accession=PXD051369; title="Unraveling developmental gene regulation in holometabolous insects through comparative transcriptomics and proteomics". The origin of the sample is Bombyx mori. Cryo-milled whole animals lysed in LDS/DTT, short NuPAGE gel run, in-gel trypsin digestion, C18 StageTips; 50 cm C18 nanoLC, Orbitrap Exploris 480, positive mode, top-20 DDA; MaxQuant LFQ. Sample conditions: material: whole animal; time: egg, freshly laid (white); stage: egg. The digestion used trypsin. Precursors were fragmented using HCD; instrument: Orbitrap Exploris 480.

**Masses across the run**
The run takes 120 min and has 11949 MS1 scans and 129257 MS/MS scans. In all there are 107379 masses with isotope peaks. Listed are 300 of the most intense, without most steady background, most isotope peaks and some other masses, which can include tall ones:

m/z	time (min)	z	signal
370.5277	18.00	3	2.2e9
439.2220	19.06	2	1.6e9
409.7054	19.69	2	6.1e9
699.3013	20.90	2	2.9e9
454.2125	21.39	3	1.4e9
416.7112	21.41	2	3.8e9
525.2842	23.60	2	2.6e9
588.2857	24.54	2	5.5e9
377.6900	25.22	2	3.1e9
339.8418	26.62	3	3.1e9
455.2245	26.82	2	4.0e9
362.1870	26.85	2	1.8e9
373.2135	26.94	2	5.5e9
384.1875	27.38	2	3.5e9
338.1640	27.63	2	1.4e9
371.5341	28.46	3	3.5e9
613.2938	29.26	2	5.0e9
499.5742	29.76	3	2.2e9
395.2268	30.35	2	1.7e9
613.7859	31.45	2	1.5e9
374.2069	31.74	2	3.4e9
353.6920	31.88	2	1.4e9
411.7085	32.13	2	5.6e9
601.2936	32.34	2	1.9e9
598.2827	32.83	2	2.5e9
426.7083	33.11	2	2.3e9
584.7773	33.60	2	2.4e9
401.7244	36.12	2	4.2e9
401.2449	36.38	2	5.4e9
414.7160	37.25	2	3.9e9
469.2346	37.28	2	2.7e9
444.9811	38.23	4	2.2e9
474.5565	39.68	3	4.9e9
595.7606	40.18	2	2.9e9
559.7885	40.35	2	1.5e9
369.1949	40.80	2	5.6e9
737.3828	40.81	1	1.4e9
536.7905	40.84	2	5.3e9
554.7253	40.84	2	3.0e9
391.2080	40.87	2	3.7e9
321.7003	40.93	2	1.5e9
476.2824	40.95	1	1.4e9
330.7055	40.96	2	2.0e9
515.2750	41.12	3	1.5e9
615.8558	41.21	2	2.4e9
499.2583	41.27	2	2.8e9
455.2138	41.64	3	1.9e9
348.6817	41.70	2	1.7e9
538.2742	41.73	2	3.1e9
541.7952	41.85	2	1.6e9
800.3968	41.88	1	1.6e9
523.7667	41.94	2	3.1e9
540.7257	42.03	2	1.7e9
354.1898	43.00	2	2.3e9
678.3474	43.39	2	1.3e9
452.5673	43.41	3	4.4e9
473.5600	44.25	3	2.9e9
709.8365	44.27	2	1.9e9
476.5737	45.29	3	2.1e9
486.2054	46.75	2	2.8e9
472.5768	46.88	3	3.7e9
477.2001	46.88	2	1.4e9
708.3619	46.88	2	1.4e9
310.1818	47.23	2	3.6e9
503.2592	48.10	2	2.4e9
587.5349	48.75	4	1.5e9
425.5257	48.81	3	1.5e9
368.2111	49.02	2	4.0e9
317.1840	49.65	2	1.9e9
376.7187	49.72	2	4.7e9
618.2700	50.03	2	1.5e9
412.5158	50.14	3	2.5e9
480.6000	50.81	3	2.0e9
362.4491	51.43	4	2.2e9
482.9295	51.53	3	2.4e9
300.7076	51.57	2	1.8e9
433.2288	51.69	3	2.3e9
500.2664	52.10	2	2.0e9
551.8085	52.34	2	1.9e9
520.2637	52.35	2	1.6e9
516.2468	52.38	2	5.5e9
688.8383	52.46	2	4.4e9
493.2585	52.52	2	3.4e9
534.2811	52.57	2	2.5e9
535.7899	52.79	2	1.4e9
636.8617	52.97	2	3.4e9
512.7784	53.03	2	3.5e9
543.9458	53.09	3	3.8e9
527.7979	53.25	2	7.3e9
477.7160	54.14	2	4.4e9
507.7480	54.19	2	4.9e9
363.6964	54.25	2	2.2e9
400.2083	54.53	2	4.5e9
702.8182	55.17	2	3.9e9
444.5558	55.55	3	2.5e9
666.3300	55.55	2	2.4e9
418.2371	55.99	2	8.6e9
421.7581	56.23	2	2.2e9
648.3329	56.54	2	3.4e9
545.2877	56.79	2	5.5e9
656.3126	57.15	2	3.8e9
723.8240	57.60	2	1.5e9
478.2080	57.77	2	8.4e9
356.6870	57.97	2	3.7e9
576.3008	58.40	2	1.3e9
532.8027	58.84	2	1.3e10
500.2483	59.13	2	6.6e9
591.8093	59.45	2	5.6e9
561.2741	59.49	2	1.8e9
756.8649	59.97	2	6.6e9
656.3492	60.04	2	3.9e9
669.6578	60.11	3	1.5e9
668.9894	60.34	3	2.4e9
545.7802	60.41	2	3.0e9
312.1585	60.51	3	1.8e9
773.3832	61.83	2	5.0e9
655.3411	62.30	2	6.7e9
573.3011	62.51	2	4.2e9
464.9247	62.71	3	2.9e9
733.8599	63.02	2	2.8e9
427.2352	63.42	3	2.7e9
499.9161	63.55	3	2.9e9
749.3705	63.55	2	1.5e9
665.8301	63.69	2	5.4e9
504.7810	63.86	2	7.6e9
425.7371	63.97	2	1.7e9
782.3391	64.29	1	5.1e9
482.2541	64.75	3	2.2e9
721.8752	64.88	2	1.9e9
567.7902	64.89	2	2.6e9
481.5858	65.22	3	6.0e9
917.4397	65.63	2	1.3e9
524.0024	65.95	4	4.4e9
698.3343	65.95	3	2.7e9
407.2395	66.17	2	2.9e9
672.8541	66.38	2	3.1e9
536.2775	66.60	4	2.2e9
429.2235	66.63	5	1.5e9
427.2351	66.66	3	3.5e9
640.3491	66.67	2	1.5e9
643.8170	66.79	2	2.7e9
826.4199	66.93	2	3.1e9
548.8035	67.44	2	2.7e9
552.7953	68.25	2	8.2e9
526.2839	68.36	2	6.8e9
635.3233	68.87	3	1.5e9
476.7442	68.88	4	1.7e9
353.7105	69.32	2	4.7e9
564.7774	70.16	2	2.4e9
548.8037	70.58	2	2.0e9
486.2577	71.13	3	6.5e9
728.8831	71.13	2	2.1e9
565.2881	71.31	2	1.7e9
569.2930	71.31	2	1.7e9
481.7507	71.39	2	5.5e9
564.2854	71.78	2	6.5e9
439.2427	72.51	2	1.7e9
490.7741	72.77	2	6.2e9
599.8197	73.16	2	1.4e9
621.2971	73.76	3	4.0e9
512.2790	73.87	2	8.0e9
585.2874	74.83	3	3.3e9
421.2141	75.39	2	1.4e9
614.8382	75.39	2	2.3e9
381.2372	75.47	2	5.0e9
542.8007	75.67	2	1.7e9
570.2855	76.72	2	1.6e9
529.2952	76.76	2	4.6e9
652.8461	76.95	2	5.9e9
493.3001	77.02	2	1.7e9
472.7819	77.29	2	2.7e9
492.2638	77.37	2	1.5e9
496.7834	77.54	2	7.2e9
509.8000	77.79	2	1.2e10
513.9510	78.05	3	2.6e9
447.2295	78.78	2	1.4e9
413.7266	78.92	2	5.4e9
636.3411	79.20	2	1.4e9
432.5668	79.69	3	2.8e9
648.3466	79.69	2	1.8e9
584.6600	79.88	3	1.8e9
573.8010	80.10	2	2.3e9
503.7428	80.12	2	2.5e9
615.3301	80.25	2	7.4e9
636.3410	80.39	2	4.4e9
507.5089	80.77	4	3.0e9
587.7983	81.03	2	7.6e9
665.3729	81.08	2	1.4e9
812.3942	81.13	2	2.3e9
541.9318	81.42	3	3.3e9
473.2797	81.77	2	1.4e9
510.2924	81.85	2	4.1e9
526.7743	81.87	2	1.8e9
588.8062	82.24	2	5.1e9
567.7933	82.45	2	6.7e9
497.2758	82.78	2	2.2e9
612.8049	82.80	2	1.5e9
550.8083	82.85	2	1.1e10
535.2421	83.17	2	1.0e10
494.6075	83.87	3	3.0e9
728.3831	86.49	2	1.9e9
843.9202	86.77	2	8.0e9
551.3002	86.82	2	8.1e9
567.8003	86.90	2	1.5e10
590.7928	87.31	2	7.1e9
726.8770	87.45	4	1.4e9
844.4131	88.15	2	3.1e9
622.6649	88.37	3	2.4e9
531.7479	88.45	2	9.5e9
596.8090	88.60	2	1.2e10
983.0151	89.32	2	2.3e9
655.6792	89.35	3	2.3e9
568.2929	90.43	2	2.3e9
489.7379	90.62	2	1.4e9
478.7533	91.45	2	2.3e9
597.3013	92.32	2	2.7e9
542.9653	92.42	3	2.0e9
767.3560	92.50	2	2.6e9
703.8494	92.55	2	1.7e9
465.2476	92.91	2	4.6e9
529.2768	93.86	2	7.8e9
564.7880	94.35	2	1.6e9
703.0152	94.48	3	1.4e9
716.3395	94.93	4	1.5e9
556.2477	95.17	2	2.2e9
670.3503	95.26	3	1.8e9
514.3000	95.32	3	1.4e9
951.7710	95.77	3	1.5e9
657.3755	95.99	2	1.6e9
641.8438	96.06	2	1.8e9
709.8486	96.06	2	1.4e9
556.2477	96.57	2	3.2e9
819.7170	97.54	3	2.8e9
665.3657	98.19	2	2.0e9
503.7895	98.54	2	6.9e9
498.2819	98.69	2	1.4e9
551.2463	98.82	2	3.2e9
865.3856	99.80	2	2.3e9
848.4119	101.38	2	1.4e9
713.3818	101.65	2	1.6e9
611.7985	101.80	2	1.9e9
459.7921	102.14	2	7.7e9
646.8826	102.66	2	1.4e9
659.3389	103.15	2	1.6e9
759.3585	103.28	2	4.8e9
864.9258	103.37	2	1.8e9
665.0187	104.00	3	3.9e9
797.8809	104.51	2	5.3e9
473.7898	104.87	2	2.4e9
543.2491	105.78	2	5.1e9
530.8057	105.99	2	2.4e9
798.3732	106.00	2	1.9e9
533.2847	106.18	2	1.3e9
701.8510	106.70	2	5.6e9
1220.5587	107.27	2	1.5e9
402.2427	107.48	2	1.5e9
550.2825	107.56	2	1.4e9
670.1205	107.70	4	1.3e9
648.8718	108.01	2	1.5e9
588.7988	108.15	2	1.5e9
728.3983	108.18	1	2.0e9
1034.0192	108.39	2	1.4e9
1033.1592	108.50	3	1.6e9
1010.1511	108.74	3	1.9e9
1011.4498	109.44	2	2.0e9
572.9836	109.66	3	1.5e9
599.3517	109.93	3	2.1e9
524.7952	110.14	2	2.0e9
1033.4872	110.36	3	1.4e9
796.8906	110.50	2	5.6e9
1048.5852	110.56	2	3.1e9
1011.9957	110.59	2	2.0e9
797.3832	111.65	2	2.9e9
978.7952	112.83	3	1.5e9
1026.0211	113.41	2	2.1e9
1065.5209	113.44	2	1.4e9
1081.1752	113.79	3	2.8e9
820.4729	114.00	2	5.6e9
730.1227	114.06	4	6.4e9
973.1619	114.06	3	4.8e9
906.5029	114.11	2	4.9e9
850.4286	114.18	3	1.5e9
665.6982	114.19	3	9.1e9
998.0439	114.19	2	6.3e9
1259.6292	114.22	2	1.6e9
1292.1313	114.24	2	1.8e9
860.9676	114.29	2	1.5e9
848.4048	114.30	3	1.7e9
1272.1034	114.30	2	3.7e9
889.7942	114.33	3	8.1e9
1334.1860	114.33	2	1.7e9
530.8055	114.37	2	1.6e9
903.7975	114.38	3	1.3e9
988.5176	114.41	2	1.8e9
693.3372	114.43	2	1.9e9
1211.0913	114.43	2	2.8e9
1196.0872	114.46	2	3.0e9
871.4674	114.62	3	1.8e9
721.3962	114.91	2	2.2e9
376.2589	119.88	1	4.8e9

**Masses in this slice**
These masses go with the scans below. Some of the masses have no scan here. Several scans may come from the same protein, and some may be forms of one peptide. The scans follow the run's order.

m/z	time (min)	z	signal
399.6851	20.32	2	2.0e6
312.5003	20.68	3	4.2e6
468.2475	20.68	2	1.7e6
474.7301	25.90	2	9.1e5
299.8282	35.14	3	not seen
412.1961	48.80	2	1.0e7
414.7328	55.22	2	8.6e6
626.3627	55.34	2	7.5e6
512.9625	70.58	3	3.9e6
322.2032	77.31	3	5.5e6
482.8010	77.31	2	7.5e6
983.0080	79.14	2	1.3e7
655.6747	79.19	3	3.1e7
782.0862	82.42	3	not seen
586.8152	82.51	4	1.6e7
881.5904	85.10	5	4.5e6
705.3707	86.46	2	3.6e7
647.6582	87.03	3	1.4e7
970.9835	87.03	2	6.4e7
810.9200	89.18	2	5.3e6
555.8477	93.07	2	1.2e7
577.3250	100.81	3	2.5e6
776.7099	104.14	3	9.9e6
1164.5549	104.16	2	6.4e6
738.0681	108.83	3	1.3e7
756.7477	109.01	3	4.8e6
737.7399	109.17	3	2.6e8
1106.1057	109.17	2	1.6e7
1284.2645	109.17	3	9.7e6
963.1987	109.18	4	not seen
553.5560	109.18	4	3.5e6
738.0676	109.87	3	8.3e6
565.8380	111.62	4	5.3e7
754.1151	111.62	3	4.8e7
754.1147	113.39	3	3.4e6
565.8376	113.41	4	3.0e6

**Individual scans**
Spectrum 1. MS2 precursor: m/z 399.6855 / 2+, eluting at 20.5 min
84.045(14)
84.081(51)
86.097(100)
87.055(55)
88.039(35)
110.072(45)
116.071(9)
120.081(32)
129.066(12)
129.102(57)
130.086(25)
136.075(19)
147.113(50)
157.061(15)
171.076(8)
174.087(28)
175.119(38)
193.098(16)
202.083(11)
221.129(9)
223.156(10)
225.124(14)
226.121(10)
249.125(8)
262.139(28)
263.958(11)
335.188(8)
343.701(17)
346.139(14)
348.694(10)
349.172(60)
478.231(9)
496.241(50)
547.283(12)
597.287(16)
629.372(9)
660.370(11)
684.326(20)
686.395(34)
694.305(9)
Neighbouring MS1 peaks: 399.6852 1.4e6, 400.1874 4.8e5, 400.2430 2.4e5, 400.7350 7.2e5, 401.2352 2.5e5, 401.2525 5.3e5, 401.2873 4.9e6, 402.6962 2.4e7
Match: NSTFSDK
Confidence: 0.99
Fragment annotation:
mz,ion
147.113,y1 +K
262.139,y2 +D
349.172,y3 +S
496.241,y4 +F
597.287,y5 +T
684.326,y6 +S
202.083,b2 +NS
129.102,y1-H2O
130.086,y1-NH3
478.231,y4-H2O
87.055,a1
174.087,a2
84.081,K-NH3 immonium
88.039,D immonium
120.081,F immonium

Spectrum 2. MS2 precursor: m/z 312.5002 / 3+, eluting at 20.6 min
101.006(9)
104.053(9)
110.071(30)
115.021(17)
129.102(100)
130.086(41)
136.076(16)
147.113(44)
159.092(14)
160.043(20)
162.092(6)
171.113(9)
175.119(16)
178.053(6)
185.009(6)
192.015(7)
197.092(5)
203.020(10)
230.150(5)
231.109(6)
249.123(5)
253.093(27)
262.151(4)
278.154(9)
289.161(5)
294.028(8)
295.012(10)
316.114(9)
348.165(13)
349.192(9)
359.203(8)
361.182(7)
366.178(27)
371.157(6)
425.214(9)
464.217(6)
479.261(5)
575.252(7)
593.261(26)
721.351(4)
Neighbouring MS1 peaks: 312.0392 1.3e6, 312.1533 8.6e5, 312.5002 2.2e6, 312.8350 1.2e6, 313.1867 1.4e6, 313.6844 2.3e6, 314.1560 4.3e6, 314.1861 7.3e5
Match: LTKEDAMK
Confidence: 0.99
Fragment annotation:
mz,ion
147.113,y1 +K
278.154,y2 +M
349.192,y3 +A
464.217,y4 +D
593.261,y5 +E
721.351,y6 +K
361.182,y6^2
129.102,y1-H2O
130.086,y1-NH3
575.252,y5-H2O
316.114,int(EDA)
104.053,M immonium

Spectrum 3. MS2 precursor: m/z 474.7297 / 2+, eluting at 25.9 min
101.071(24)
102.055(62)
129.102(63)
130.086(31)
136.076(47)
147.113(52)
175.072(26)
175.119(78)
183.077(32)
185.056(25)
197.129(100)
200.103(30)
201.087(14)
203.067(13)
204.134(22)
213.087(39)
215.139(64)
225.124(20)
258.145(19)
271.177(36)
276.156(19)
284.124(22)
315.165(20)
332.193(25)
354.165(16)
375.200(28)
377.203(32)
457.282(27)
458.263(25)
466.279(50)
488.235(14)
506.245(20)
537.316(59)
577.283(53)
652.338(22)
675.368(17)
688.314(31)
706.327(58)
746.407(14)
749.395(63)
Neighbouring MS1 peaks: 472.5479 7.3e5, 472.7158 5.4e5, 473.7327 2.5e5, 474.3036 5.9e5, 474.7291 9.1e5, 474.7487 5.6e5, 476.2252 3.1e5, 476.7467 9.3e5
Match: ELEAETEK
Confidence: 0.99
Fragment annotation:
mz,ion
147.113,y1 +K
276.156,y2 +E
377.203,y3 +T
506.245,y4 +E
577.283,y5 +A
706.327,y6 +E
129.102,y1-H2O
130.086,y1-NH3
258.145,y2-H2O
488.235,y4-H2O
688.314,y6-H2O
225.124,b2-H2O
354.165,b3-H2O
102.055,a1
215.139,a2

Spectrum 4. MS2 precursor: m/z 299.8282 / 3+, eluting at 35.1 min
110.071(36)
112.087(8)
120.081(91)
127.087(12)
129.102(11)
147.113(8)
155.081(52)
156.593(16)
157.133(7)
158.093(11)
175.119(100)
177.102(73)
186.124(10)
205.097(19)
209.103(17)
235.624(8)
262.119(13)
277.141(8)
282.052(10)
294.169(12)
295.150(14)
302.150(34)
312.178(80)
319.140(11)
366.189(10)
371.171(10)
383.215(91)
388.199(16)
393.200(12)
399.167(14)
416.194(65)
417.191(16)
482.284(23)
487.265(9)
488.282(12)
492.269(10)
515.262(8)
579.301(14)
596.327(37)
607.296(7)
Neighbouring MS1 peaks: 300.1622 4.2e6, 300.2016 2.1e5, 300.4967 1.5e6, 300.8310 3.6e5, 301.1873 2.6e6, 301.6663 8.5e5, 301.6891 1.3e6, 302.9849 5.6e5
Match: PGFNVAHR
Confidence: 0.99
Fragment annotation:
mz,ion
175.119,y1 +R
312.178,y2 +H
156.593,y2^2
383.215,y3 +A
482.284,y4 +V
596.327,y5 +N
155.081,b2 +PG
302.150,b3 +F
416.194,b4 +N
515.262,b5 +V
158.093,y1-NH3
294.169,y2-H2O
295.150,y2-NH3
366.189,y3-NH3
579.301,y5-NH3
399.167,b4-NH3
127.087,a2
388.199,a4
487.265,a5
177.102,int(GF-CO)
205.097,int(GF)
209.103,int(AH)
262.119,int(FN)
319.140,int(GFN)
110.071,H immonium
112.087,R-NH3 immonium
120.081,F immonium

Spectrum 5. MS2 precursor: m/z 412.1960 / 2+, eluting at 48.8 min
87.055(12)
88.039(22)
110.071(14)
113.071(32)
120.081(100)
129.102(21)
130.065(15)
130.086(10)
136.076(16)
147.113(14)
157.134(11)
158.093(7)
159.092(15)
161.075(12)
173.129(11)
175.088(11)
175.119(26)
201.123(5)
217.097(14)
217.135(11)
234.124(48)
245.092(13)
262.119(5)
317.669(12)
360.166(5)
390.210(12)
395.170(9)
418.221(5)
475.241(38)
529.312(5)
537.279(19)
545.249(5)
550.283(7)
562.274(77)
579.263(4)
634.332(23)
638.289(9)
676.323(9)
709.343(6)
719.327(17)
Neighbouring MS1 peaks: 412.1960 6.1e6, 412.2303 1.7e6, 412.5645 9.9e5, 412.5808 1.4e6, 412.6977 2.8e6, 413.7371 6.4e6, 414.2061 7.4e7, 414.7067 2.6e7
Match: NFSGGWR
Confidence: 0.99
Fragment annotation:
mz,ion
175.119,y1 +R
418.221,y3 +GW
475.241,y4 +G
562.274,y5 +S
709.343,y6 +F
262.119,b2 +NF
158.093,y1-NH3
545.249,y5-NH3
245.092,b2-NH3
87.055,a1
234.124,a2
120.081,F immonium
159.092,W immonium

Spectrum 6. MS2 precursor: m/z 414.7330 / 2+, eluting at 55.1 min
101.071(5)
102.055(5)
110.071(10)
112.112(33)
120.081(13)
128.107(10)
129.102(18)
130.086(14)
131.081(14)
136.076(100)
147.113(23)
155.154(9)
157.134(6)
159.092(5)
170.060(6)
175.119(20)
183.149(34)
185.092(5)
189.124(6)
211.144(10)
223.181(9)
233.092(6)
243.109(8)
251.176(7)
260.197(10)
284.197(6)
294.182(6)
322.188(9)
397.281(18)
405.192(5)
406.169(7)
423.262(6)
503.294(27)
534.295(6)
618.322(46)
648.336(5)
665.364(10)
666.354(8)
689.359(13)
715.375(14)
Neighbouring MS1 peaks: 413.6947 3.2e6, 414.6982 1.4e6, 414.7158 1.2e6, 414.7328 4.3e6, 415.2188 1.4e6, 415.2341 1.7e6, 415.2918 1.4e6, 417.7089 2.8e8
Match: [Delta:H(2)C(2)]-IADTNLR
Confidence: 0.70
Not ruled out: LPDNTIR [0.05]
More than one sequence is compatible with the scan.
Fragment annotation for the first candidate:
mz,ion
175.119,y1 +R
503.294,y4 +TNL
618.322,y5 +D
689.359,y6 +A
211.144,b2 +[Delta:H(2)C(2)]-IA
112.112,a1
183.149,a2

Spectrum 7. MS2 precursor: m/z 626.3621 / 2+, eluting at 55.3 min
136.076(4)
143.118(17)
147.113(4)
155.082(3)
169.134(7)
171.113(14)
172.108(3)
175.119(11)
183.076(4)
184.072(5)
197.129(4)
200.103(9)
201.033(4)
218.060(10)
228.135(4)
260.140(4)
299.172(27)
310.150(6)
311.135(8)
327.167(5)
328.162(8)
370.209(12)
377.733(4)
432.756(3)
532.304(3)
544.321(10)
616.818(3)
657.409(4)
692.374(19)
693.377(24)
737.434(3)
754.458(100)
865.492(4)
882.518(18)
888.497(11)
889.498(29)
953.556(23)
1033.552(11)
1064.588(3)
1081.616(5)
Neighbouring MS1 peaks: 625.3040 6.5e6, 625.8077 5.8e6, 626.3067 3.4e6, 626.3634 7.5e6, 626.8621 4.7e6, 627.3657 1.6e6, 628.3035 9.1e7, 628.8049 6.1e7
Match: AVQAQPLGAAAVR
Confidence: 0.99
Fragment annotation:
mz,ion
175.119,y1 +R
544.321,y6
657.409,y7 +L
754.458,y8 +P
377.733,y8^2
882.518,y9 +Q
953.556,y10 +A
1081.616,y11 +Q
171.113,b2 +AV
299.172,b3 +Q
370.209,b4 +A
737.434,y8-NH3
865.492,y9-NH3
1064.588,y11-NH3
889.498,b10-H2O
143.118,a2
172.108,int(QA-CO)
200.103,int(QA)
228.135,int(VQ)
328.162,int(QAQ)

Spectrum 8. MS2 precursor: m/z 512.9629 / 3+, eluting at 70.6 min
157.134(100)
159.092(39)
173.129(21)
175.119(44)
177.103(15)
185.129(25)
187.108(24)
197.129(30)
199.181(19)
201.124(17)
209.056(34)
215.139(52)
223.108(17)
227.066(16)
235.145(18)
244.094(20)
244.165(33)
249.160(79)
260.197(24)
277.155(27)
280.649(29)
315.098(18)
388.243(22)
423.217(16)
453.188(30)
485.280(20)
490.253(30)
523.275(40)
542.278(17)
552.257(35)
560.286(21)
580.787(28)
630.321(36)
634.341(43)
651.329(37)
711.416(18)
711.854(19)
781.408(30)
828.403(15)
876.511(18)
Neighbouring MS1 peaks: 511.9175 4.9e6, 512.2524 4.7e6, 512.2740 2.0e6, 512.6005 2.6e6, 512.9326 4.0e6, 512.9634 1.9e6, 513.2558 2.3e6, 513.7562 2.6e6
Match: ALGTFGLASHAHIIK picked at isotope +1
Confidence: 0.20
Not ruled out: GDGAAALRARLPAAAR [0.10]
More than one sequence is compatible with the scan.
Fragment annotation for the first candidate:
mz,ion
260.197,y2 +IK
876.511,y8
185.129,b2 +AL
157.134,a2

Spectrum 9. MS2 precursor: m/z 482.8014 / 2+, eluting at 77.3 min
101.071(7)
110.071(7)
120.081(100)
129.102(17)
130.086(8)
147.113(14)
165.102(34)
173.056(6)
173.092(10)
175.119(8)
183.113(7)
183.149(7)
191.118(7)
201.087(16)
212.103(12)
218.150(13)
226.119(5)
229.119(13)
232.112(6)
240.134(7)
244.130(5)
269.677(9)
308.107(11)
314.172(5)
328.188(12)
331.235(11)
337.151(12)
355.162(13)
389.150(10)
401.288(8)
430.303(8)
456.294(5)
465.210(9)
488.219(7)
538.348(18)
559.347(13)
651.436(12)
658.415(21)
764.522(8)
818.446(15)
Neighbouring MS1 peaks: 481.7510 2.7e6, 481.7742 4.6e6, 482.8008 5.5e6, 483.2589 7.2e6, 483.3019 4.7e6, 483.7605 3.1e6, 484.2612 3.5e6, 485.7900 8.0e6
Match: AELLHLLR
Confidence: 0.85
Fragment annotation:
mz,ion
175.119,y1 +R
401.288,y3 +LL
538.348,y4 +H
269.677,y4^2
651.436,y5 +L
764.522,y6 +L
201.087,b2 +AE
314.172,b3 +L
173.092,a2
110.071,H immonium
Probable co-eluting peptide: FC[Carbamidomethyl]VEVLAK, 2+, precursor 483.26. Ions: y1 147.113, y2 218.150, b2 308.107, y3 331.235, y4 430.303, y5 559.347, y6 658.415, y7 818.446

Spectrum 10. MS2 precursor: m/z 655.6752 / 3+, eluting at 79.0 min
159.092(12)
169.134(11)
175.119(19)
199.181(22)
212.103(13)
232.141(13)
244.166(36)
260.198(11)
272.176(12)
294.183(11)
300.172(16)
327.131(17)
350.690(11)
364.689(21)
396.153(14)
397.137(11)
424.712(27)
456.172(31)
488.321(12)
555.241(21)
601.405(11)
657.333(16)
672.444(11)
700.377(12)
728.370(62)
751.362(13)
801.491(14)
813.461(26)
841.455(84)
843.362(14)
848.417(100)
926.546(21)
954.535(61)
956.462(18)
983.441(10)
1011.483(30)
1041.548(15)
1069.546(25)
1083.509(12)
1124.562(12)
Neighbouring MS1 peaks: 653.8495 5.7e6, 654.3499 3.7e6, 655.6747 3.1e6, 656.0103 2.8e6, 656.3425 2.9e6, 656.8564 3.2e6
Match: TSRPNTAILYPNDEVFK
Confidence: 0.90
Fragment annotation:
mz,ion
294.183,y2 +FK
751.362,y6
848.417,y7 +P
424.712,y7^2
1011.483,y8 +Y
1124.562,y9 +L
657.333,b6
728.370,b7 +A
364.689,b7^2
841.455,b8 +I
954.535,b9 +L
700.377,a7
813.461,a8
926.546,a9
212.103,int(PN)
327.131,int(PND)
456.172,int(PNDE)
555.241,int(PNDEV)

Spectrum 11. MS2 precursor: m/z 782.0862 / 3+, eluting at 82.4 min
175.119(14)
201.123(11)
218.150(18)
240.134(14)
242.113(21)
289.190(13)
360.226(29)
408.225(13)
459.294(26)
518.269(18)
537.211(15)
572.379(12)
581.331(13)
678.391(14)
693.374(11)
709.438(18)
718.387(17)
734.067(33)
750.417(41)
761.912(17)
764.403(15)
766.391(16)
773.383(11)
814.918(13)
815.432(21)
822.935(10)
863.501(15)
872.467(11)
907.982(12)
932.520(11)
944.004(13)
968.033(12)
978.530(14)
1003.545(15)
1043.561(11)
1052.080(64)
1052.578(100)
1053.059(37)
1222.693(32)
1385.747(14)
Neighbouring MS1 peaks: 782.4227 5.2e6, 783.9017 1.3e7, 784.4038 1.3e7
Match: SGPPAALLDHYGISQQHIVAAAK
Confidence: 0.99
Fragment annotation:
mz,ion
218.150,y2 +AK
289.190,y3 +A
360.226,y4 +A
459.294,y5 +V
572.379,y6 +I
709.438,y7 +H
1052.578,y10 +SQQ
1222.693,y12 +GI
1385.747,y13 +Y
693.374,y13^2
761.912,y14^2 +H
932.520,y17^2 +LLD
968.033,y18^2 +A
1003.545,y19^2 +A
1052.080,y20^2 +P
734.067,y21^3 +P
242.113,b3 +SGP
201.123,y2-NH3
1043.561,y20-NH3^2
240.134,int(PAA)
581.331,int(PAALLD)

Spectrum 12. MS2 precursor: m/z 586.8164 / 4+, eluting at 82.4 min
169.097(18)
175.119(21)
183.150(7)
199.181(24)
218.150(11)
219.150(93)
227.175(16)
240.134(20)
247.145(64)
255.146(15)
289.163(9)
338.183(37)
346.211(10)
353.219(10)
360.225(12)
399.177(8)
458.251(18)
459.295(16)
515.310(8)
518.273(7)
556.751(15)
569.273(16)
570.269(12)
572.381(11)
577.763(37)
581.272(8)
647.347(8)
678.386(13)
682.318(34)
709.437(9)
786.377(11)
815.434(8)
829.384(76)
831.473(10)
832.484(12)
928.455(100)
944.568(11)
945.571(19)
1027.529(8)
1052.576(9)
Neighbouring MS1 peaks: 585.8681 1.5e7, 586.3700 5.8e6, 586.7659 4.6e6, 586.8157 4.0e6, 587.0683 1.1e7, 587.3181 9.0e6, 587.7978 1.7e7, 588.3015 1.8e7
Same neutral mass as scan 11, at another charge and at about the same time. Shared peaks include scan 11's y2, y4, y5, y6, y7 and y10.
Match: SGPPAALLDHYGISQQHIVAAAK
Confidence: 0.90
Fragment annotation:
mz,ion
218.150,y2 +AK
360.225,y4 +AA
459.295,y5 +V
572.381,y6 +I
709.437,y7 +H
1052.576,y10 +SQQ
Probable co-eluting peptide: FVVFTQDYR, 2+, precursor 587.80. Ions: y1 175.119, b2 247.145, y2 338.183, b3 346.211, y4 581.272, y5 682.318, y6 829.384, y7 928.455, y8 1027.529

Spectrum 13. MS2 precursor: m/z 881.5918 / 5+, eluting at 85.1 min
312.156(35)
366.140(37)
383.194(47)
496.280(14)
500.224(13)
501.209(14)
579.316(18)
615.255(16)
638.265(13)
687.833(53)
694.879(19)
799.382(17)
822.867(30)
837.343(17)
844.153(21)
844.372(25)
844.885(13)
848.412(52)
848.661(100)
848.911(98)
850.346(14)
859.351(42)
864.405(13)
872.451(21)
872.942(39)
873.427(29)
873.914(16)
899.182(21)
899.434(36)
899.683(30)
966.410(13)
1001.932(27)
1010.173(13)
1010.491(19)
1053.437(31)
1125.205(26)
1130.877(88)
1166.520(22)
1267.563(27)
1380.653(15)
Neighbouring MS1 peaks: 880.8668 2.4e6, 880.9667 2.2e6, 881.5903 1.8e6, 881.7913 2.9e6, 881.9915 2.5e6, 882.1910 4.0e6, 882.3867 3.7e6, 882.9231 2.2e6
Match: no confident match

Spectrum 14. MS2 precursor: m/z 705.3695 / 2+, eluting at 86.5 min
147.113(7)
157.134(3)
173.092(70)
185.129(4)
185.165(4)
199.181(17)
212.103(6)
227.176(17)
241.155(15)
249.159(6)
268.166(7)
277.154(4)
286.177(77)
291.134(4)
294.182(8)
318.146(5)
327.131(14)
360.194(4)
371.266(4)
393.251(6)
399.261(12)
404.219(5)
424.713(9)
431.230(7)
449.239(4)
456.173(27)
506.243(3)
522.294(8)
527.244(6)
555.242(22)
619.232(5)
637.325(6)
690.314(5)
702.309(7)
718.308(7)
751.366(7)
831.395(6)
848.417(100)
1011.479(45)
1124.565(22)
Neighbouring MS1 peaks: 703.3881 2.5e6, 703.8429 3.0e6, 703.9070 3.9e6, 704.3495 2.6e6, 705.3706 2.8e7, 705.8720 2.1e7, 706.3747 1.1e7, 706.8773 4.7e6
Against scan 10, this peptide measures about 555.28 Da lighter. Shared peaks include that scan's y2, y6, y7, y7^2, y8 and y9. Moved by the same mass: that scan's b7 to 173.092 (b2 here), b8 to 286.177 (b3 here), b9 to 399.261 (b4 here).
Match: TAILYPNDEVFK
Confidence: 0.99
Fragment annotation:
mz,ion
147.113,y1 +K
294.182,y2 +F
393.251,y3 +V
522.294,y4 +E
637.325,y5 +D
751.366,y6 +N
848.417,y7 +P
424.713,y7^2
1011.479,y8 +Y
506.243,y8^2
1124.565,y9 +L
173.092,b2 +TA
286.177,b3 +I
399.261,b4 +L
277.154,y2-NH3
831.395,y7-NH3
268.166,b3-H2O
371.266,a4
157.134,int(AI-CO)
185.129,int(AI)
199.181,int(IL-CO)
212.103,int(PN)
227.176,int(IL)
327.131,int(PND)
456.173,int(PNDE)
555.242,int(PNDEV)
702.309,int(PNDEVF)

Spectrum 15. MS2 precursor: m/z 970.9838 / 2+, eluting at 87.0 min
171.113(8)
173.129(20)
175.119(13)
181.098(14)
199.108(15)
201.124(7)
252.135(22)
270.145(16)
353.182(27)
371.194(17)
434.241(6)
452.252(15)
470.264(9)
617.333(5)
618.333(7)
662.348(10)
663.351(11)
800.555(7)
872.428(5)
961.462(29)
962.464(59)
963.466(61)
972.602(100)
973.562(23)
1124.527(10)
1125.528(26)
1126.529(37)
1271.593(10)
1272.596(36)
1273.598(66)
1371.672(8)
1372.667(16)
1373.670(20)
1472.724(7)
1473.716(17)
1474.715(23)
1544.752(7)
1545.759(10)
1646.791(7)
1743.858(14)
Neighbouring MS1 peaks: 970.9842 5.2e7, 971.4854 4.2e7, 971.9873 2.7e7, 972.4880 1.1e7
Match: TVPTATVFYPSDAVSTER
Confidence: 0.90
Fragment annotation:
mz,ion
175.119,y1 +R
662.348,y6
961.462,y9 +PSD
1124.527,y10 +Y
1271.593,y11 +F
201.124,b2 +TV
470.264,b5 +PTA
452.252,b5-H2O
173.129,a2
252.135,int(PTA-H2O)
270.145,int(PTA)
371.194,int(PTAT)
617.333,int(PTATVF)

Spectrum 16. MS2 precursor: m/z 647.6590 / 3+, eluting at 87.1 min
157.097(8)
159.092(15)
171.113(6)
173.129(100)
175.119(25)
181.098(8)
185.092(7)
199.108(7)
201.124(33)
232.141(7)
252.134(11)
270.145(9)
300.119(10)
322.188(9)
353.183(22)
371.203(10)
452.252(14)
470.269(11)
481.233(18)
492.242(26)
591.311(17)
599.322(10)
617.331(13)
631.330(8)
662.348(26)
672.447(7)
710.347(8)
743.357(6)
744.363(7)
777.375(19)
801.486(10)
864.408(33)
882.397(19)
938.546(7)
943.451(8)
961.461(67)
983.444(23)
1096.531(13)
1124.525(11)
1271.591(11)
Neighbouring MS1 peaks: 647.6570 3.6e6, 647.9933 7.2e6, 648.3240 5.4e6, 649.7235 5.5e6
Same neutral mass as scan 15, at another charge and at about the same time. The peaks in common include scan 15's b2, y1, y6, y9, y10 and y11.
Match: TVPTATVFYPSDAVSTER
Confidence: 0.99
Fragment annotation:
mz,ion
175.119,y1 +R
492.242,y4 +STE
591.311,y5 +V
662.348,y6 +A
777.375,y7 +D
864.408,y8 +S
961.461,y9 +P
481.233,y9^2
1124.525,y10 +Y
1271.591,y11 +F
201.124,b2 +TV
943.451,y9-H2O
452.252,b5-H2O
173.129,a2
157.097,int(PS-CO)
171.113,int(AV)
181.098,int(PT-H2O)
185.092,int(PS)
199.108,int(PT)
252.134,int(PTA-H2O)
270.145,int(PTA)
300.119,int(PSD)
617.331,int(PTATVF)

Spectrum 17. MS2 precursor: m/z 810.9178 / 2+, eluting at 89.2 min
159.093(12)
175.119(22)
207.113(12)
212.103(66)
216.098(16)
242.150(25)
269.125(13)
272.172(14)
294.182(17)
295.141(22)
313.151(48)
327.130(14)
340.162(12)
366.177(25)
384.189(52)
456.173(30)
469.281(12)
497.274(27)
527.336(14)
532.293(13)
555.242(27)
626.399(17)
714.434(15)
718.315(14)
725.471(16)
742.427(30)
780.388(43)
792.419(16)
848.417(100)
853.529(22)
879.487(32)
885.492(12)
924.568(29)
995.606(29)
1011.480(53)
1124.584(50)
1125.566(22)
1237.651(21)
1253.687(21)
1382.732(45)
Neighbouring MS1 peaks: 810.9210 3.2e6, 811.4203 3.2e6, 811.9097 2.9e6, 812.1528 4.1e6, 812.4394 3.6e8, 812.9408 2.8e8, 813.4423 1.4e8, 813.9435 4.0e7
Against scan 14, this peptide measures about 211.10 Da heavier. Shared peaks include that scan's y2, y7 and y8. Moved by the same mass: that scan's b2 to 384.189 (b4 here), b3 to 497.274 (b5 here).
Match: PNTAILYPNDEVFK
Confidence: 0.99
Fragment annotation:
mz,ion
294.182,y2 +FK
848.417,y7
1011.480,y8 +Y
1237.651,y10 +IL
212.103,b2 +PN
313.151,b3 +T
384.189,b4 +A
497.274,b5 +I
295.141,b3-H2O
366.177,b4-H2O
469.281,a5
216.098,int(NT)
327.130,int(PND)
456.173,int(PNDE)
555.242,int(PNDEV)

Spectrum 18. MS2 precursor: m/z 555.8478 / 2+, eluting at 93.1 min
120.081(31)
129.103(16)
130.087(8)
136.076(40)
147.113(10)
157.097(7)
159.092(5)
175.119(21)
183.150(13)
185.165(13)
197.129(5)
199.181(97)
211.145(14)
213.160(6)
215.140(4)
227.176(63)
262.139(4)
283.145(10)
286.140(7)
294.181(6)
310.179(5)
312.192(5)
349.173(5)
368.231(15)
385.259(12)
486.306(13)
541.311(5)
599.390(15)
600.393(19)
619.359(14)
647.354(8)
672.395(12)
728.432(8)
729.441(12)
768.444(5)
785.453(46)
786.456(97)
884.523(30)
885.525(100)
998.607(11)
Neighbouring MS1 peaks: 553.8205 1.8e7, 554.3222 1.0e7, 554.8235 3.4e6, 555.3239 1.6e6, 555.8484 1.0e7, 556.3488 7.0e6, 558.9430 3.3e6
Match: LLVGELTPIR
Confidence: 0.99
Fragment annotation:
mz,ion
175.119,y1 +R
385.259,y3 +PI
486.306,y4 +T
599.390,y5 +L
728.432,y6 +E
785.453,y7 +G
884.523,y8 +V
227.176,b2 +LL
368.231,y3-NH3
199.181,a2
286.140,int(VGE)
294.181,int(LTP-H2O)
312.192,int(LTP)

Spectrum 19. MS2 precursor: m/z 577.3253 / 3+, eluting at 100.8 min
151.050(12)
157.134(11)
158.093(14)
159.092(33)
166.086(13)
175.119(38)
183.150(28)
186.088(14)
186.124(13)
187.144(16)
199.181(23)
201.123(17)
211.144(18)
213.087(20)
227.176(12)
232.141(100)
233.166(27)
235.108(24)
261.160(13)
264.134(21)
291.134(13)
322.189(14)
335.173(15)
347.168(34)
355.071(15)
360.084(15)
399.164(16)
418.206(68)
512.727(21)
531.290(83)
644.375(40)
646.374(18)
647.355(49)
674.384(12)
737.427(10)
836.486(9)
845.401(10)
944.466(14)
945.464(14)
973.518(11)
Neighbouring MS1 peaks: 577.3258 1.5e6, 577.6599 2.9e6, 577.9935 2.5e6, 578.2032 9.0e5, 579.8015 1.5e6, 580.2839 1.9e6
Match: GKDLFLNANLLIAN[Deamidated]GR
Confidence: 0.99
Fragment annotation:
mz,ion
175.119,y1 +R
232.141,y2 +G
347.168,y3 +N[Deamidated]
418.206,y4 +A
531.290,y5 +I
644.375,y6 +L
186.124,b2 +GK
674.384,b6
973.518,b9 +NAN
158.093,y1-NH3
186.088,int(NA)
199.181,int(LL-CO)
227.176,int(LL)
233.166,int(LF-CO)
261.160,int(LF)

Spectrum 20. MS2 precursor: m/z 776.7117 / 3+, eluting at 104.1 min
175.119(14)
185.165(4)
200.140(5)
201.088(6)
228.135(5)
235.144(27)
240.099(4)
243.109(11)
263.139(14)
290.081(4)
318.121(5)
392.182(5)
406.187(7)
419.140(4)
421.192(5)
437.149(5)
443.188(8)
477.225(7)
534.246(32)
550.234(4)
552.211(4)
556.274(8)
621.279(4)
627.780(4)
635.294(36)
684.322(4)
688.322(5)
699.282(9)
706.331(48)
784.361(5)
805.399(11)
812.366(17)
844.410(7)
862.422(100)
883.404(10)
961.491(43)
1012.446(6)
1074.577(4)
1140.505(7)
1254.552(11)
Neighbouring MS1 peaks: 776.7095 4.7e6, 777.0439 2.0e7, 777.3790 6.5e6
Match: YVEC[Carbamidomethyl]FIAEQNLVGVATGAAC[Carbamidomethyl]R
Confidence: 0.99
Fragment annotation:
mz,ion
175.119,y1 +R
406.187,y3 +AC[Carbamidomethyl]
477.225,y4 +A
534.246,y5 +G
635.294,y6 +T
706.331,y7 +A
805.399,y8 +V
862.422,y9 +G
961.491,y10 +V
1074.577,y11 +L
263.139,b2 +YV
392.182,b3 +E
552.211,b4 +C[Carbamidomethyl]
699.282,b5 +F
812.366,b6 +I
883.404,b7 +A
1012.446,b8 +E
1140.505,b9 +Q
1254.552,b10 +N
318.121,y2-NH3
688.322,y7-H2O
844.410,y9-H2O
235.144,a2
200.140,int(NL-CO)
201.088,int(AE)
228.135,int(NL)
243.109,int(QN)
290.081,int(EC[Carbamidomethyl])
419.140,int(EC[Carbamidomethyl]F-H2O)
421.192,int(C[Carbamidomethyl]FI)
437.149,int(EC[Carbamidomethyl]F)
443.188,int(AEQN)
550.234,int(EC[Carbamidomethyl]FI)

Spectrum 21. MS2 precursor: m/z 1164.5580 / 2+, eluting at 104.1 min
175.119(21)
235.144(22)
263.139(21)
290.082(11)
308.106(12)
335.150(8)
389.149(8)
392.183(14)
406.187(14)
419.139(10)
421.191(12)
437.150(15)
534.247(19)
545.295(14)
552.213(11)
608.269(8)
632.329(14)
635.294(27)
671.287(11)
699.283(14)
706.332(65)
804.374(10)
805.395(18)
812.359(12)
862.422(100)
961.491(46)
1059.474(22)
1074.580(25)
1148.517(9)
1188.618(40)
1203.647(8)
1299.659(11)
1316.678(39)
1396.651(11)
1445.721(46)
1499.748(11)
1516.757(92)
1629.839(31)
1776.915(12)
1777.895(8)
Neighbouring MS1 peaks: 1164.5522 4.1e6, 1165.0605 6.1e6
Same neutral mass as scan 20, at another charge and at about the same time. Shared peaks include scan 20's y3, y5, y6, y7, y8, y9, y10 and y11.
Match: YVEC[Carbamidomethyl]FIAEQNLVGVATGAAC[Carbamidomethyl]R
Confidence: 0.99
Fragment annotation:
mz,ion
175.119,y1 +R
335.150,y2 +C[Carbamidomethyl]
406.187,y3 +A
534.247,y5 +GA
635.294,y6 +T
706.332,y7 +A
805.395,y8 +V
862.422,y9 +G
961.491,y10 +V
1074.580,y11 +L
1188.618,y12 +N
1316.678,y13 +Q
1445.721,y14 +E
1516.757,y15 +A
1629.839,y16 +I
1776.915,y17 +F
263.139,b2 +YV
392.183,b3 +E
552.213,b4 +C[Carbamidomethyl]
699.283,b5 +F
812.359,b6 +I
1299.659,y13-NH3
235.144,a2
671.287,a5
290.082,int(EC[Carbamidomethyl])
308.106,int(C[Carbamidomethyl]F)
389.149,int(VEC[Carbamidomethyl])
419.139,int(EC[Carbamidomethyl]F-H2O)
421.191,int(C[Carbamidomethyl]FI)
437.150,int(EC[Carbamidomethyl]F)

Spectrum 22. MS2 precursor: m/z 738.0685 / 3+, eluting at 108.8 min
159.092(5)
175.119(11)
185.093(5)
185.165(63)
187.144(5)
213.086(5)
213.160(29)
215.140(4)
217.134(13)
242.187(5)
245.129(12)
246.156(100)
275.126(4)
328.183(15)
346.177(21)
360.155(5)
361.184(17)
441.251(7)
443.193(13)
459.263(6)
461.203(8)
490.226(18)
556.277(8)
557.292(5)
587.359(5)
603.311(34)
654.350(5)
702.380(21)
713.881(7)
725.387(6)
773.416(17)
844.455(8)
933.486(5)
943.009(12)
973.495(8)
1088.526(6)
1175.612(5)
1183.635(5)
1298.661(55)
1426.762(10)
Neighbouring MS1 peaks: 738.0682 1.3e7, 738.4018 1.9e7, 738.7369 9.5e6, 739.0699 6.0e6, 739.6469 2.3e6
Match: VLDPFTIKPLDEAAVLEN[Deamidated]AR
Confidence: 0.99
Fragment annotation:
mz,ion
175.119,y1 +R
246.156,y2 +A
361.184,y3 +N[Deamidated]
490.226,y4 +E
603.311,y5 +L
702.380,y6 +V
773.416,y7 +A
844.455,y8 +A
973.495,y9 +E
1088.526,y10 +D
1298.661,y12 +PL
1426.762,y13 +K
713.881,y13^2
943.009,y17^2
213.160,b2 +VL
185.165,a2
185.093,int(DP-CO)
187.144,int(TI-CO)
213.086,int(DP)
215.140,int(TI)
217.134,int(PF-CO)
242.187,int(IK)
245.129,int(PF)
346.177,int(PFT)
360.155,int(DPF)
459.263,int(PFTI)
461.203,int(DPFT)
587.359,int(PFTIK)

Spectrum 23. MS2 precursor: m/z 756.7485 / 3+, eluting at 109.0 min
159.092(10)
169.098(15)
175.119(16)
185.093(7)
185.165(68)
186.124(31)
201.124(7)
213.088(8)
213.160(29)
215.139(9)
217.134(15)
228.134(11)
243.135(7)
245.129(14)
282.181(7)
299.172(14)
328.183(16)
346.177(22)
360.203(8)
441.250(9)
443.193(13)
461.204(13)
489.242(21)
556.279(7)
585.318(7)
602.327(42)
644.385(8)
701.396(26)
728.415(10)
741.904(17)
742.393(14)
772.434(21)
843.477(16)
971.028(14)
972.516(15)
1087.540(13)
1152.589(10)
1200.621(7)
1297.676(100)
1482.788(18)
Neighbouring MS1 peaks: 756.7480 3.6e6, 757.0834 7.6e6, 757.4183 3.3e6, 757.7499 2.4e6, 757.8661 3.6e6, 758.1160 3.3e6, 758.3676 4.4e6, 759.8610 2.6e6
Against scan 22, the neutral mass is about 56.04 Da heavier. The peaks in common include that scan's b2 and y1. Shifted by that mass, divided by the ion's charge: scan 22's y13 to 1482.788, y13^2 to 741.904, y17^2 to 971.028.
Match: VLDPFTIK[Carbamidomethyl]PLDEAAVLENAR
Confidence: 0.90
Fragment annotation:
mz,ion
175.119,y1 +R
360.203,y3 +NA
489.242,y4 +E
602.327,y5 +L
701.396,y6 +V
772.434,y7 +A
843.477,y8 +A
972.516,y9 +E
1087.540,y10 +D
1200.621,y11 +L
1297.676,y12 +P
1482.788,y13 +K[Carbamidomethyl]
741.904,y13^2
971.028,y17^2
213.160,b2 +VL
328.183,b3 +D
185.165,a2
185.093,int(DP-CO)
213.088,int(DP)
215.139,int(TI)
217.134,int(PF-CO)
243.135,int(LE)
245.129,int(PF)
346.177,int(PFT)
461.204,int(DPFT)

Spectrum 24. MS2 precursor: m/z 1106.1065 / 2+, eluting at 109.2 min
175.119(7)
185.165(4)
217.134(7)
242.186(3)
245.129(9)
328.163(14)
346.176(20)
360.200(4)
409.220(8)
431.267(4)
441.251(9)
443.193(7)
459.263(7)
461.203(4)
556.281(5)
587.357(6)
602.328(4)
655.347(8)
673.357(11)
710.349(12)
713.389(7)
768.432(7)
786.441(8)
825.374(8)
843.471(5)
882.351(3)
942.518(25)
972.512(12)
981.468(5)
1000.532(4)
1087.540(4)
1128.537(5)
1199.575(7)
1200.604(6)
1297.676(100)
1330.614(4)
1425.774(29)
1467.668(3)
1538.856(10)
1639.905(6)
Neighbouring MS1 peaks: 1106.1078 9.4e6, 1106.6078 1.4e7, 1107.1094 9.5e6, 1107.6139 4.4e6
Relative to scan 23, the neutral mass is about 57.03 Da lighter. The peaks in common include scan 23's y1, y3, y5, y8, y9, y10 and y12. Shifted by that mass, divided by the ion's charge: scan 23's y13 to 1425.774, y13^2 to 713.389, y17^2 to 942.518.
Match: VLDPFTIKPLDEAAVLENAR
Confidence: 0.99
Fragment annotation:
mz,ion
175.119,y1 +R
360.200,y3 +NA
602.328,y5 +LE
843.471,y8 +AAV
972.512,y9 +E
1087.540,y10 +D
1297.676,y12 +PL
1425.774,y13 +K
713.389,y13^2
1538.856,y14 +I
1639.905,y15 +T
942.518,y17^2 +PF
673.357,b6
786.441,b7 +I
655.347,b6-H2O
768.432,b7-H2O
185.165,a2
217.134,int(PF-CO)
242.186,int(IK)
245.129,int(PF)
346.176,int(PFT)
459.263,int(PFTI)
461.203,int(DPFT)
587.357,int(PFTIK)

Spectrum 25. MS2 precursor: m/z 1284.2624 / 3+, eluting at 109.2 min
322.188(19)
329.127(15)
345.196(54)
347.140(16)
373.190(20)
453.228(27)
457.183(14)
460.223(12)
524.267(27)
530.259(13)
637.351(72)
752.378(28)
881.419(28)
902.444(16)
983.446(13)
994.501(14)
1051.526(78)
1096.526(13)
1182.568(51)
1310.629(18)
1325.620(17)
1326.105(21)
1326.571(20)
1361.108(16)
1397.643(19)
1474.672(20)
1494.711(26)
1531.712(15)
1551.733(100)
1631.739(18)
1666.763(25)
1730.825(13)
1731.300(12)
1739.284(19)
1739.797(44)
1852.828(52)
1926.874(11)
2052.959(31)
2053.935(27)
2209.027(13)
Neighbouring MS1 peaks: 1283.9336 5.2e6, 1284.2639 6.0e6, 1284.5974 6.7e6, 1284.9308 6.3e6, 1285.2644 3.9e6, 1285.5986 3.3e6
Match: MGAISQSNINLAGSHC[Carbamidomethyl]GVSIGEDGPSQMGLEDLAMFR picked at isotope +1
Confidence: 0.98
Fragment annotation:
mz,ion
322.188,y2 +FR
453.228,y3 +M
524.267,y4 +A
637.351,y5 +L
752.378,y6 +D
881.419,y7 +E
994.501,y8 +L
1051.526,y9 +G
1182.568,y10 +M
1310.629,y11 +Q
1494.711,y13 +PS
1551.733,y14 +G
1666.763,y15 +D
1852.828,y17 +GE
2209.027,y21
1361.108,y26^2
1474.672,y28^2 +NL
1631.739,y31^2 +SNI
1739.284,y33^2 +SQ
373.190,b4
460.223,b5 +S
902.444,b9
1326.105,b27-NH3^2
345.196,a4
329.127,int(SQM-H2O)
347.140,int(SQM)
1739.797,y33^2+i

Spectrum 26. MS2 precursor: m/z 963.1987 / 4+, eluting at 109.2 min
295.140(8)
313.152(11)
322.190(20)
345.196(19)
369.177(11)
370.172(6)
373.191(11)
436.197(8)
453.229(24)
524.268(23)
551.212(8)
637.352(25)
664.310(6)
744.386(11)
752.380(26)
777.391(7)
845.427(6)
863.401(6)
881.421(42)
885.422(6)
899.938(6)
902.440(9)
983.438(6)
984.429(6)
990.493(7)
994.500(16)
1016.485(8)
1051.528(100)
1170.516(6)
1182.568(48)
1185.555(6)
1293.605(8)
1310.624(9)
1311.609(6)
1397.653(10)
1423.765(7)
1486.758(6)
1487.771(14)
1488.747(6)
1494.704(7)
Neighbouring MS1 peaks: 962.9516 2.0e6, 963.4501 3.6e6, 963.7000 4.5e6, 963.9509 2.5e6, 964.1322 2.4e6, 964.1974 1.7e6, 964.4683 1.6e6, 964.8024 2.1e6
Match: MGAISQSNINLAGSHC[Carbamidomethyl]GVSIGEDGPSQMGLEDLAMFR
Confidence: 0.90
Fragment annotation:
mz,ion
322.190,y2 +FR
453.229,y3 +M
524.268,y4 +A
637.352,y5 +L
752.380,y6 +D
881.421,y7 +E
994.500,y8 +L
1051.528,y9 +G
1182.568,y10 +M
1310.624,y11 +Q
1397.653,y12 +S
1494.704,y13 +P
373.191,b4
902.440,b9
1016.485,b10 +N
436.197,y3-NH3
863.401,y7-H2O
1293.605,y11-NH3
885.422,b9-NH3
345.196,a4
295.140,int(PSQ-H2O)
313.152,int(PSQ)
370.172,int(GPSQ)

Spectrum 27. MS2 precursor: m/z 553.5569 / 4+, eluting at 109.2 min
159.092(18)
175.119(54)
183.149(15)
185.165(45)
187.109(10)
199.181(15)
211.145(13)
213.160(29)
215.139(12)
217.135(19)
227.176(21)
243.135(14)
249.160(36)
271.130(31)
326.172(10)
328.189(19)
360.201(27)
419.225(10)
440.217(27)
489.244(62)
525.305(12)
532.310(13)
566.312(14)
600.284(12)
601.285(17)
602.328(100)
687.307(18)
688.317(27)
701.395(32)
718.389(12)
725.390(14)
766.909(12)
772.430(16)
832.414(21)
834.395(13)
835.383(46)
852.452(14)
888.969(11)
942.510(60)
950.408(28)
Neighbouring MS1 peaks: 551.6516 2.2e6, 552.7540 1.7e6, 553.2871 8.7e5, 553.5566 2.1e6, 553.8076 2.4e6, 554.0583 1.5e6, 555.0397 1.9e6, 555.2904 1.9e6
Same neutral mass as scan 24, at another charge and at about the same time. The peaks in common include scan 24's y1, y3, y5 and y17^2.
Match: VLDPFTIKPLDEAAVLENAR
Confidence: 0.90
Fragment annotation:
mz,ion
175.119,y1 +R
360.201,y3 +NA
489.244,y4 +E
602.328,y5 +L
701.395,y6 +V
772.430,y7 +A
942.510,y17^2
213.160,b2 +VL
328.189,b3 +D
185.165,a2
183.149,int(PL-CO)
211.145,int(PL)
215.139,int(TI)
243.135,int(LE)
326.172,int(LDP)

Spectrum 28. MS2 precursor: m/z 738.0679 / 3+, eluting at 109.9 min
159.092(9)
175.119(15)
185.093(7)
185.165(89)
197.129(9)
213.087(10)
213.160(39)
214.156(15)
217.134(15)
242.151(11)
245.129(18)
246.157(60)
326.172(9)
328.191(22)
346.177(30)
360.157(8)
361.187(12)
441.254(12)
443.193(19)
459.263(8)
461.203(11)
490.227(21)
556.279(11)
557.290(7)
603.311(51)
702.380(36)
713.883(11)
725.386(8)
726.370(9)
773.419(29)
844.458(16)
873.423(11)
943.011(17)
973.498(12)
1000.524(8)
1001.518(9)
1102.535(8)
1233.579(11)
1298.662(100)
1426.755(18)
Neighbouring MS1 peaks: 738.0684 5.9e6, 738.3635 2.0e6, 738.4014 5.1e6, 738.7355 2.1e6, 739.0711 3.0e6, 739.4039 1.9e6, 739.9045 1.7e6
Same precursor as scan 22. Shared peaks include scan 22's y6, y7, y8, y9, y12, y13, y13^2 and y17^2.
Match: VLDPFTIKPLDEAAVLEN[Deamidated]AR
Confidence: 0.99
Fragment annotation:
mz,ion
175.119,y1 +R
246.157,y2 +A
361.187,y3 +N[Deamidated]
490.227,y4 +E
603.311,y5 +L
702.380,y6 +V
773.419,y7 +A
844.458,y8 +A
973.498,y9 +E
1298.662,y12 +PLD
1426.755,y13 +K
713.883,y13^2
943.011,y17^2
1000.524,y18^2 +D
213.160,b2 +VL
328.191,b3 +D
185.165,a2
185.093,int(DP-CO)
213.087,int(DP)
217.134,int(PF-CO)
242.151,int(AAV)
245.129,int(PF)
326.172,int(LDP)
346.177,int(PFT)
360.157,int(DPF)
459.263,int(PFTI)
461.203,int(DPFT)

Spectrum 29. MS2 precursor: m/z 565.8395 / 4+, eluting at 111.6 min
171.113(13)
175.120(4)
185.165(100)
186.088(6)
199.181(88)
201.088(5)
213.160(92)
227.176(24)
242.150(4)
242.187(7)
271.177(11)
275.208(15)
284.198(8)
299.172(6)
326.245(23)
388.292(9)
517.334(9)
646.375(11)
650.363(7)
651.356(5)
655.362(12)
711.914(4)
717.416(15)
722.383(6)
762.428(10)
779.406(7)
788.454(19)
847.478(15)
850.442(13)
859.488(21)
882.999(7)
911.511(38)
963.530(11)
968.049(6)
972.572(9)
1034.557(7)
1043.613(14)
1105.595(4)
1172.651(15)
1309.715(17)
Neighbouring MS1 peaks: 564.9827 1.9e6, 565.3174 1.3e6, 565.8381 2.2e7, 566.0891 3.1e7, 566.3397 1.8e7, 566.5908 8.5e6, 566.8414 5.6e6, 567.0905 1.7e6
Match: VLLIGAGITLHEALAAAEELKK
Confidence: 0.99
Fragment annotation:
mz,ion
275.208,y2 +KK
388.292,y3 +L
517.334,y4 +E
646.375,y5 +E
717.416,y6 +A
788.454,y7 +A
859.488,y8 +A
972.572,y9 +L
1043.613,y10 +A
1172.651,y11 +E
1309.715,y12 +H
655.362,y12^2
762.428,y14^2 +TL
847.478,y16^2 +GI
882.999,y17^2 +A
911.511,y18^2 +G
968.049,y19^2 +I
213.160,b2 +VL
326.245,b3 +L
185.165,a2
171.113,int(IG)
186.088,int(GAG)
199.181,int(LL-CO)
201.088,int(EA)
227.176,int(LL)
242.150,int(IGA)
242.187,int(LK)
284.198,int(LIG)
299.172,int(IGAG)

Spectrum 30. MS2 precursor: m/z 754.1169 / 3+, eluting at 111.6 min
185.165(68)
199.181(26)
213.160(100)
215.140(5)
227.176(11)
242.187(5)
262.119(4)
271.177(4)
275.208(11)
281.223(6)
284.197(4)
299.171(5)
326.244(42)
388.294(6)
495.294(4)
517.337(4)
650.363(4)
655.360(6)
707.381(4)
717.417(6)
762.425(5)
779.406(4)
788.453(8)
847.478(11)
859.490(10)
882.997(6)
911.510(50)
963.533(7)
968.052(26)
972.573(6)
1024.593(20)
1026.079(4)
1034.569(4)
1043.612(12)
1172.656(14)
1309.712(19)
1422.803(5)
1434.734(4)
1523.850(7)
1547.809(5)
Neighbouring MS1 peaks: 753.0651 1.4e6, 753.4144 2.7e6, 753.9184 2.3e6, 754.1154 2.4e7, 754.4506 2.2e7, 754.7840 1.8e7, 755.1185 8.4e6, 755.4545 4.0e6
Same neutral mass as scan 29, at another charge and at about the same time. The peaks in common include that scan's y11, y12, y12^2, y14^2, y16^2, y17^2, y18^2 and y19^2.
Match: VLLIGAGITLHEALAAAEELKK
Confidence: 0.99
Fragment annotation:
mz,ion
275.208,y2 +KK
388.294,y3 +L
517.337,y4 +E
717.417,y6 +AE
788.453,y7 +A
859.490,y8 +A
972.573,y9 +L
1043.612,y10 +A
1172.656,y11 +E
1309.712,y12 +H
655.360,y12^2
1422.803,y13 +L
1523.850,y14 +T
762.425,y14^2
847.478,y16^2 +GI
882.997,y17^2 +A
911.510,y18^2 +G
968.052,y19^2 +I
1024.593,y20^2 +L
213.160,b2 +VL
326.244,b3 +L
185.165,a2
199.181,int(LL-CO)
215.140,int(IT)
227.176,int(LL)
242.187,int(LK)
284.197,int(LIG)
299.171,int(IGAG)

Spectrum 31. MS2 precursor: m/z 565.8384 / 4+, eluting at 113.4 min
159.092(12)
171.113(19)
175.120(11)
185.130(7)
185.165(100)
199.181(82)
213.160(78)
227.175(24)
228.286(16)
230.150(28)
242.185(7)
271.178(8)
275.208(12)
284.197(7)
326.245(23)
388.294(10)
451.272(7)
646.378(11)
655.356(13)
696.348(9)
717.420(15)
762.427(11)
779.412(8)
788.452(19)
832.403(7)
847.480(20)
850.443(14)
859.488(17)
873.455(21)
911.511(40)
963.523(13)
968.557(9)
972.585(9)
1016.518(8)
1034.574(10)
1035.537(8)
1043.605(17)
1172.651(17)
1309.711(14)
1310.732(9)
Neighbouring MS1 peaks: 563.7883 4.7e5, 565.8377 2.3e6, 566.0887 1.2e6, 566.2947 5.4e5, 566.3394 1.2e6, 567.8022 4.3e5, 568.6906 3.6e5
The same neutral mass as scan 30, at another charge, but 2 min later. Recurring here: scan 30's y8, y10, y11, y12, y12^2, y14^2, y16^2 and y18^2.
Match: VLLIGAGITLHEALAAAEELKK
Confidence: 0.99
Fragment annotation:
mz,ion
275.208,y2 +KK
388.294,y3 +L
646.378,y5 +EE
717.420,y6 +A
788.452,y7 +A
859.488,y8 +A
1043.605,y10 +AL
1172.651,y11 +E
1309.711,y12 +H
655.356,y12^2
762.427,y14^2 +TL
847.480,y16^2 +GI
911.511,y18^2 +GA
213.160,b2 +VL
326.245,b3 +L
185.165,a2
171.113,int(IG)
185.130,int(AL)
199.181,int(LL-CO)
227.175,int(LL)
242.185,int(LK)
284.197,int(LIG)

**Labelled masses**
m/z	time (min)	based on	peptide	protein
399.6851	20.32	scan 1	NSTFSDK	transketolase (Q2F645)
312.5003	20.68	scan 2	LTKEDAMK	RpL11
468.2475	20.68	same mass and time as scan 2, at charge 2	LTKEDAMK	RpL11
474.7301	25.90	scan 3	ELEAETEK	ATP-binding cassette sub-family F member 1 (A0A8R2ANH0)
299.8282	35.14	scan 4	PGFNVAHR	RpL11
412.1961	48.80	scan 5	NFSGGWR	ATP-binding cassette sub-family F member 1 (A0A8R2ANH0)
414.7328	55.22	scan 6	[Delta:H(2)C(2)]-IADTNLR (uncertain)	transketolase (Q2F645), if the peptide is right
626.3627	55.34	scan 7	AVQAQPLGAAAVR	Actin-related protein 10 (A0A8R2AN09)
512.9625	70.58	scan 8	ALGTFGLASHAHIIK picked at isotope +1 (only a guess)	ATP-binding cassette sub-family F member 1 (A0A8R2ANH0), if the peptide is right
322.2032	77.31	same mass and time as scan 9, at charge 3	AELLHLLR	Actin-related protein 10 (A0A8R2AN09)
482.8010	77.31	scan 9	AELLHLLR	Actin-related protein 10 (A0A8R2AN09)
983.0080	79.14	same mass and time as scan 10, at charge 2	TSRPNTAILYPNDEVFK	transketolase (Q2F645)
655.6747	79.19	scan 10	TSRPNTAILYPNDEVFK	transketolase (Q2F645)
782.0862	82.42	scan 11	SGPPAALLDHYGISQQHIVAAAK	transketolase (Q2F645)
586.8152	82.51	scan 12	SGPPAALLDHYGISQQHIVAAAK	transketolase (Q2F645)
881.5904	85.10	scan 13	unknown	-
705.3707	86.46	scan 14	TAILYPNDEVFK	transketolase (Q2F645)
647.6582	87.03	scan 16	TVPTATVFYPSDAVSTER	transketolase (Q2F645)
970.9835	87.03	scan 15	TVPTATVFYPSDAVSTER	transketolase (Q2F645)
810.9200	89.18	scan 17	PNTAILYPNDEVFK	transketolase (Q2F645)
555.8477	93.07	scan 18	LLVGELTPIR	ATP-binding cassette sub-family F member 1 (A0A8R2ANH0)
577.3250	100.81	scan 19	GKDLFLNANLLIAN[Deamidated]GR	ATP-binding cassette sub-family F member 1 (A0A8R2ANH0)
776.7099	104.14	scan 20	YVEC[Carbamidomethyl]FIAEQNLVGVATGAAC[Carbamidomethyl]R	transketolase (Q2F645)
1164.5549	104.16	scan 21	YVEC[Carbamidomethyl]FIAEQNLVGVATGAAC[Carbamidomethyl]R	transketolase (Q2F645)
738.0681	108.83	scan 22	VLDPFTIKPLDEAAVLEN[Deamidated]AR	transketolase (Q2F645)
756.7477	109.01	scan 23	VLDPFTIK[Carbamidomethyl]PLDEAAVLENAR	transketolase (Q2F645)
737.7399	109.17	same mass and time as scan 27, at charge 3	VLDPFTIKPLDEAAVLENAR	transketolase (Q2F645)
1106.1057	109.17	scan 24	VLDPFTIKPLDEAAVLENAR	transketolase (Q2F645)
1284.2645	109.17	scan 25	MGAISQSNINLAGSHC[Carbamidomethyl]GVSIGEDGPSQMGLEDLAMFR picked at isotope +1	transketolase (Q2F645)
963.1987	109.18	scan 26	MGAISQSNINLAGSHC[Carbamidomethyl]GVSIGEDGPSQMGLEDLAMFR	transketolase (Q2F645)
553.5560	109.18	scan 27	VLDPFTIKPLDEAAVLENAR	transketolase (Q2F645)
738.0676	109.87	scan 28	VLDPFTIKPLDEAAVLEN[Deamidated]AR	transketolase (Q2F645)
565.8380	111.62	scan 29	VLLIGAGITLHEALAAAEELKK	transketolase (Q2F645)
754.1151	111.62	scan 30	VLLIGAGITLHEALAAAEELKK	transketolase (Q2F645)
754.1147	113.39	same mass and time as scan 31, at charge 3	VLLIGAGITLHEALAAAEELKK	transketolase (Q2F645)
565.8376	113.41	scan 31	VLLIGAGITLHEALAAAEELKK	transketolase (Q2F645)

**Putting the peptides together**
- Scans 1, 10, 11, 12, 14, 15, 16, 17, 20, 21, 22, 23, 24, 25, 26, 27, 28, 29, 30 and 31: 10 peptides of transketolase (692848, Q2F645). These scans cover residues 344-350, 359-379, 402-456, 472-488, 503-524, 531-550 and 595-617 of its 622 residues. Scan 6 may belong here too.
- Scans 2 and 4: 2 peptides of Ribosomal protein L11 (RpL11, Q5UAS8). These scans cover residues 152-159 and 172-179 of its 195 residues.
- Scans 3, 5, 18 and 19: 4 peptides of ATP-binding cassette sub-family F member 1 (101746856, A0A8R2ANH0). These scans cover residues 367-382, 448-455, 503-509 and 724-733 of its 906 residues. Scan 8 may belong here too.
- Scans 7 and 9: 2 peptides of Actin-related protein 10 (A0A8R2AN09). These scans cover residues 159-179 of its 389 residues.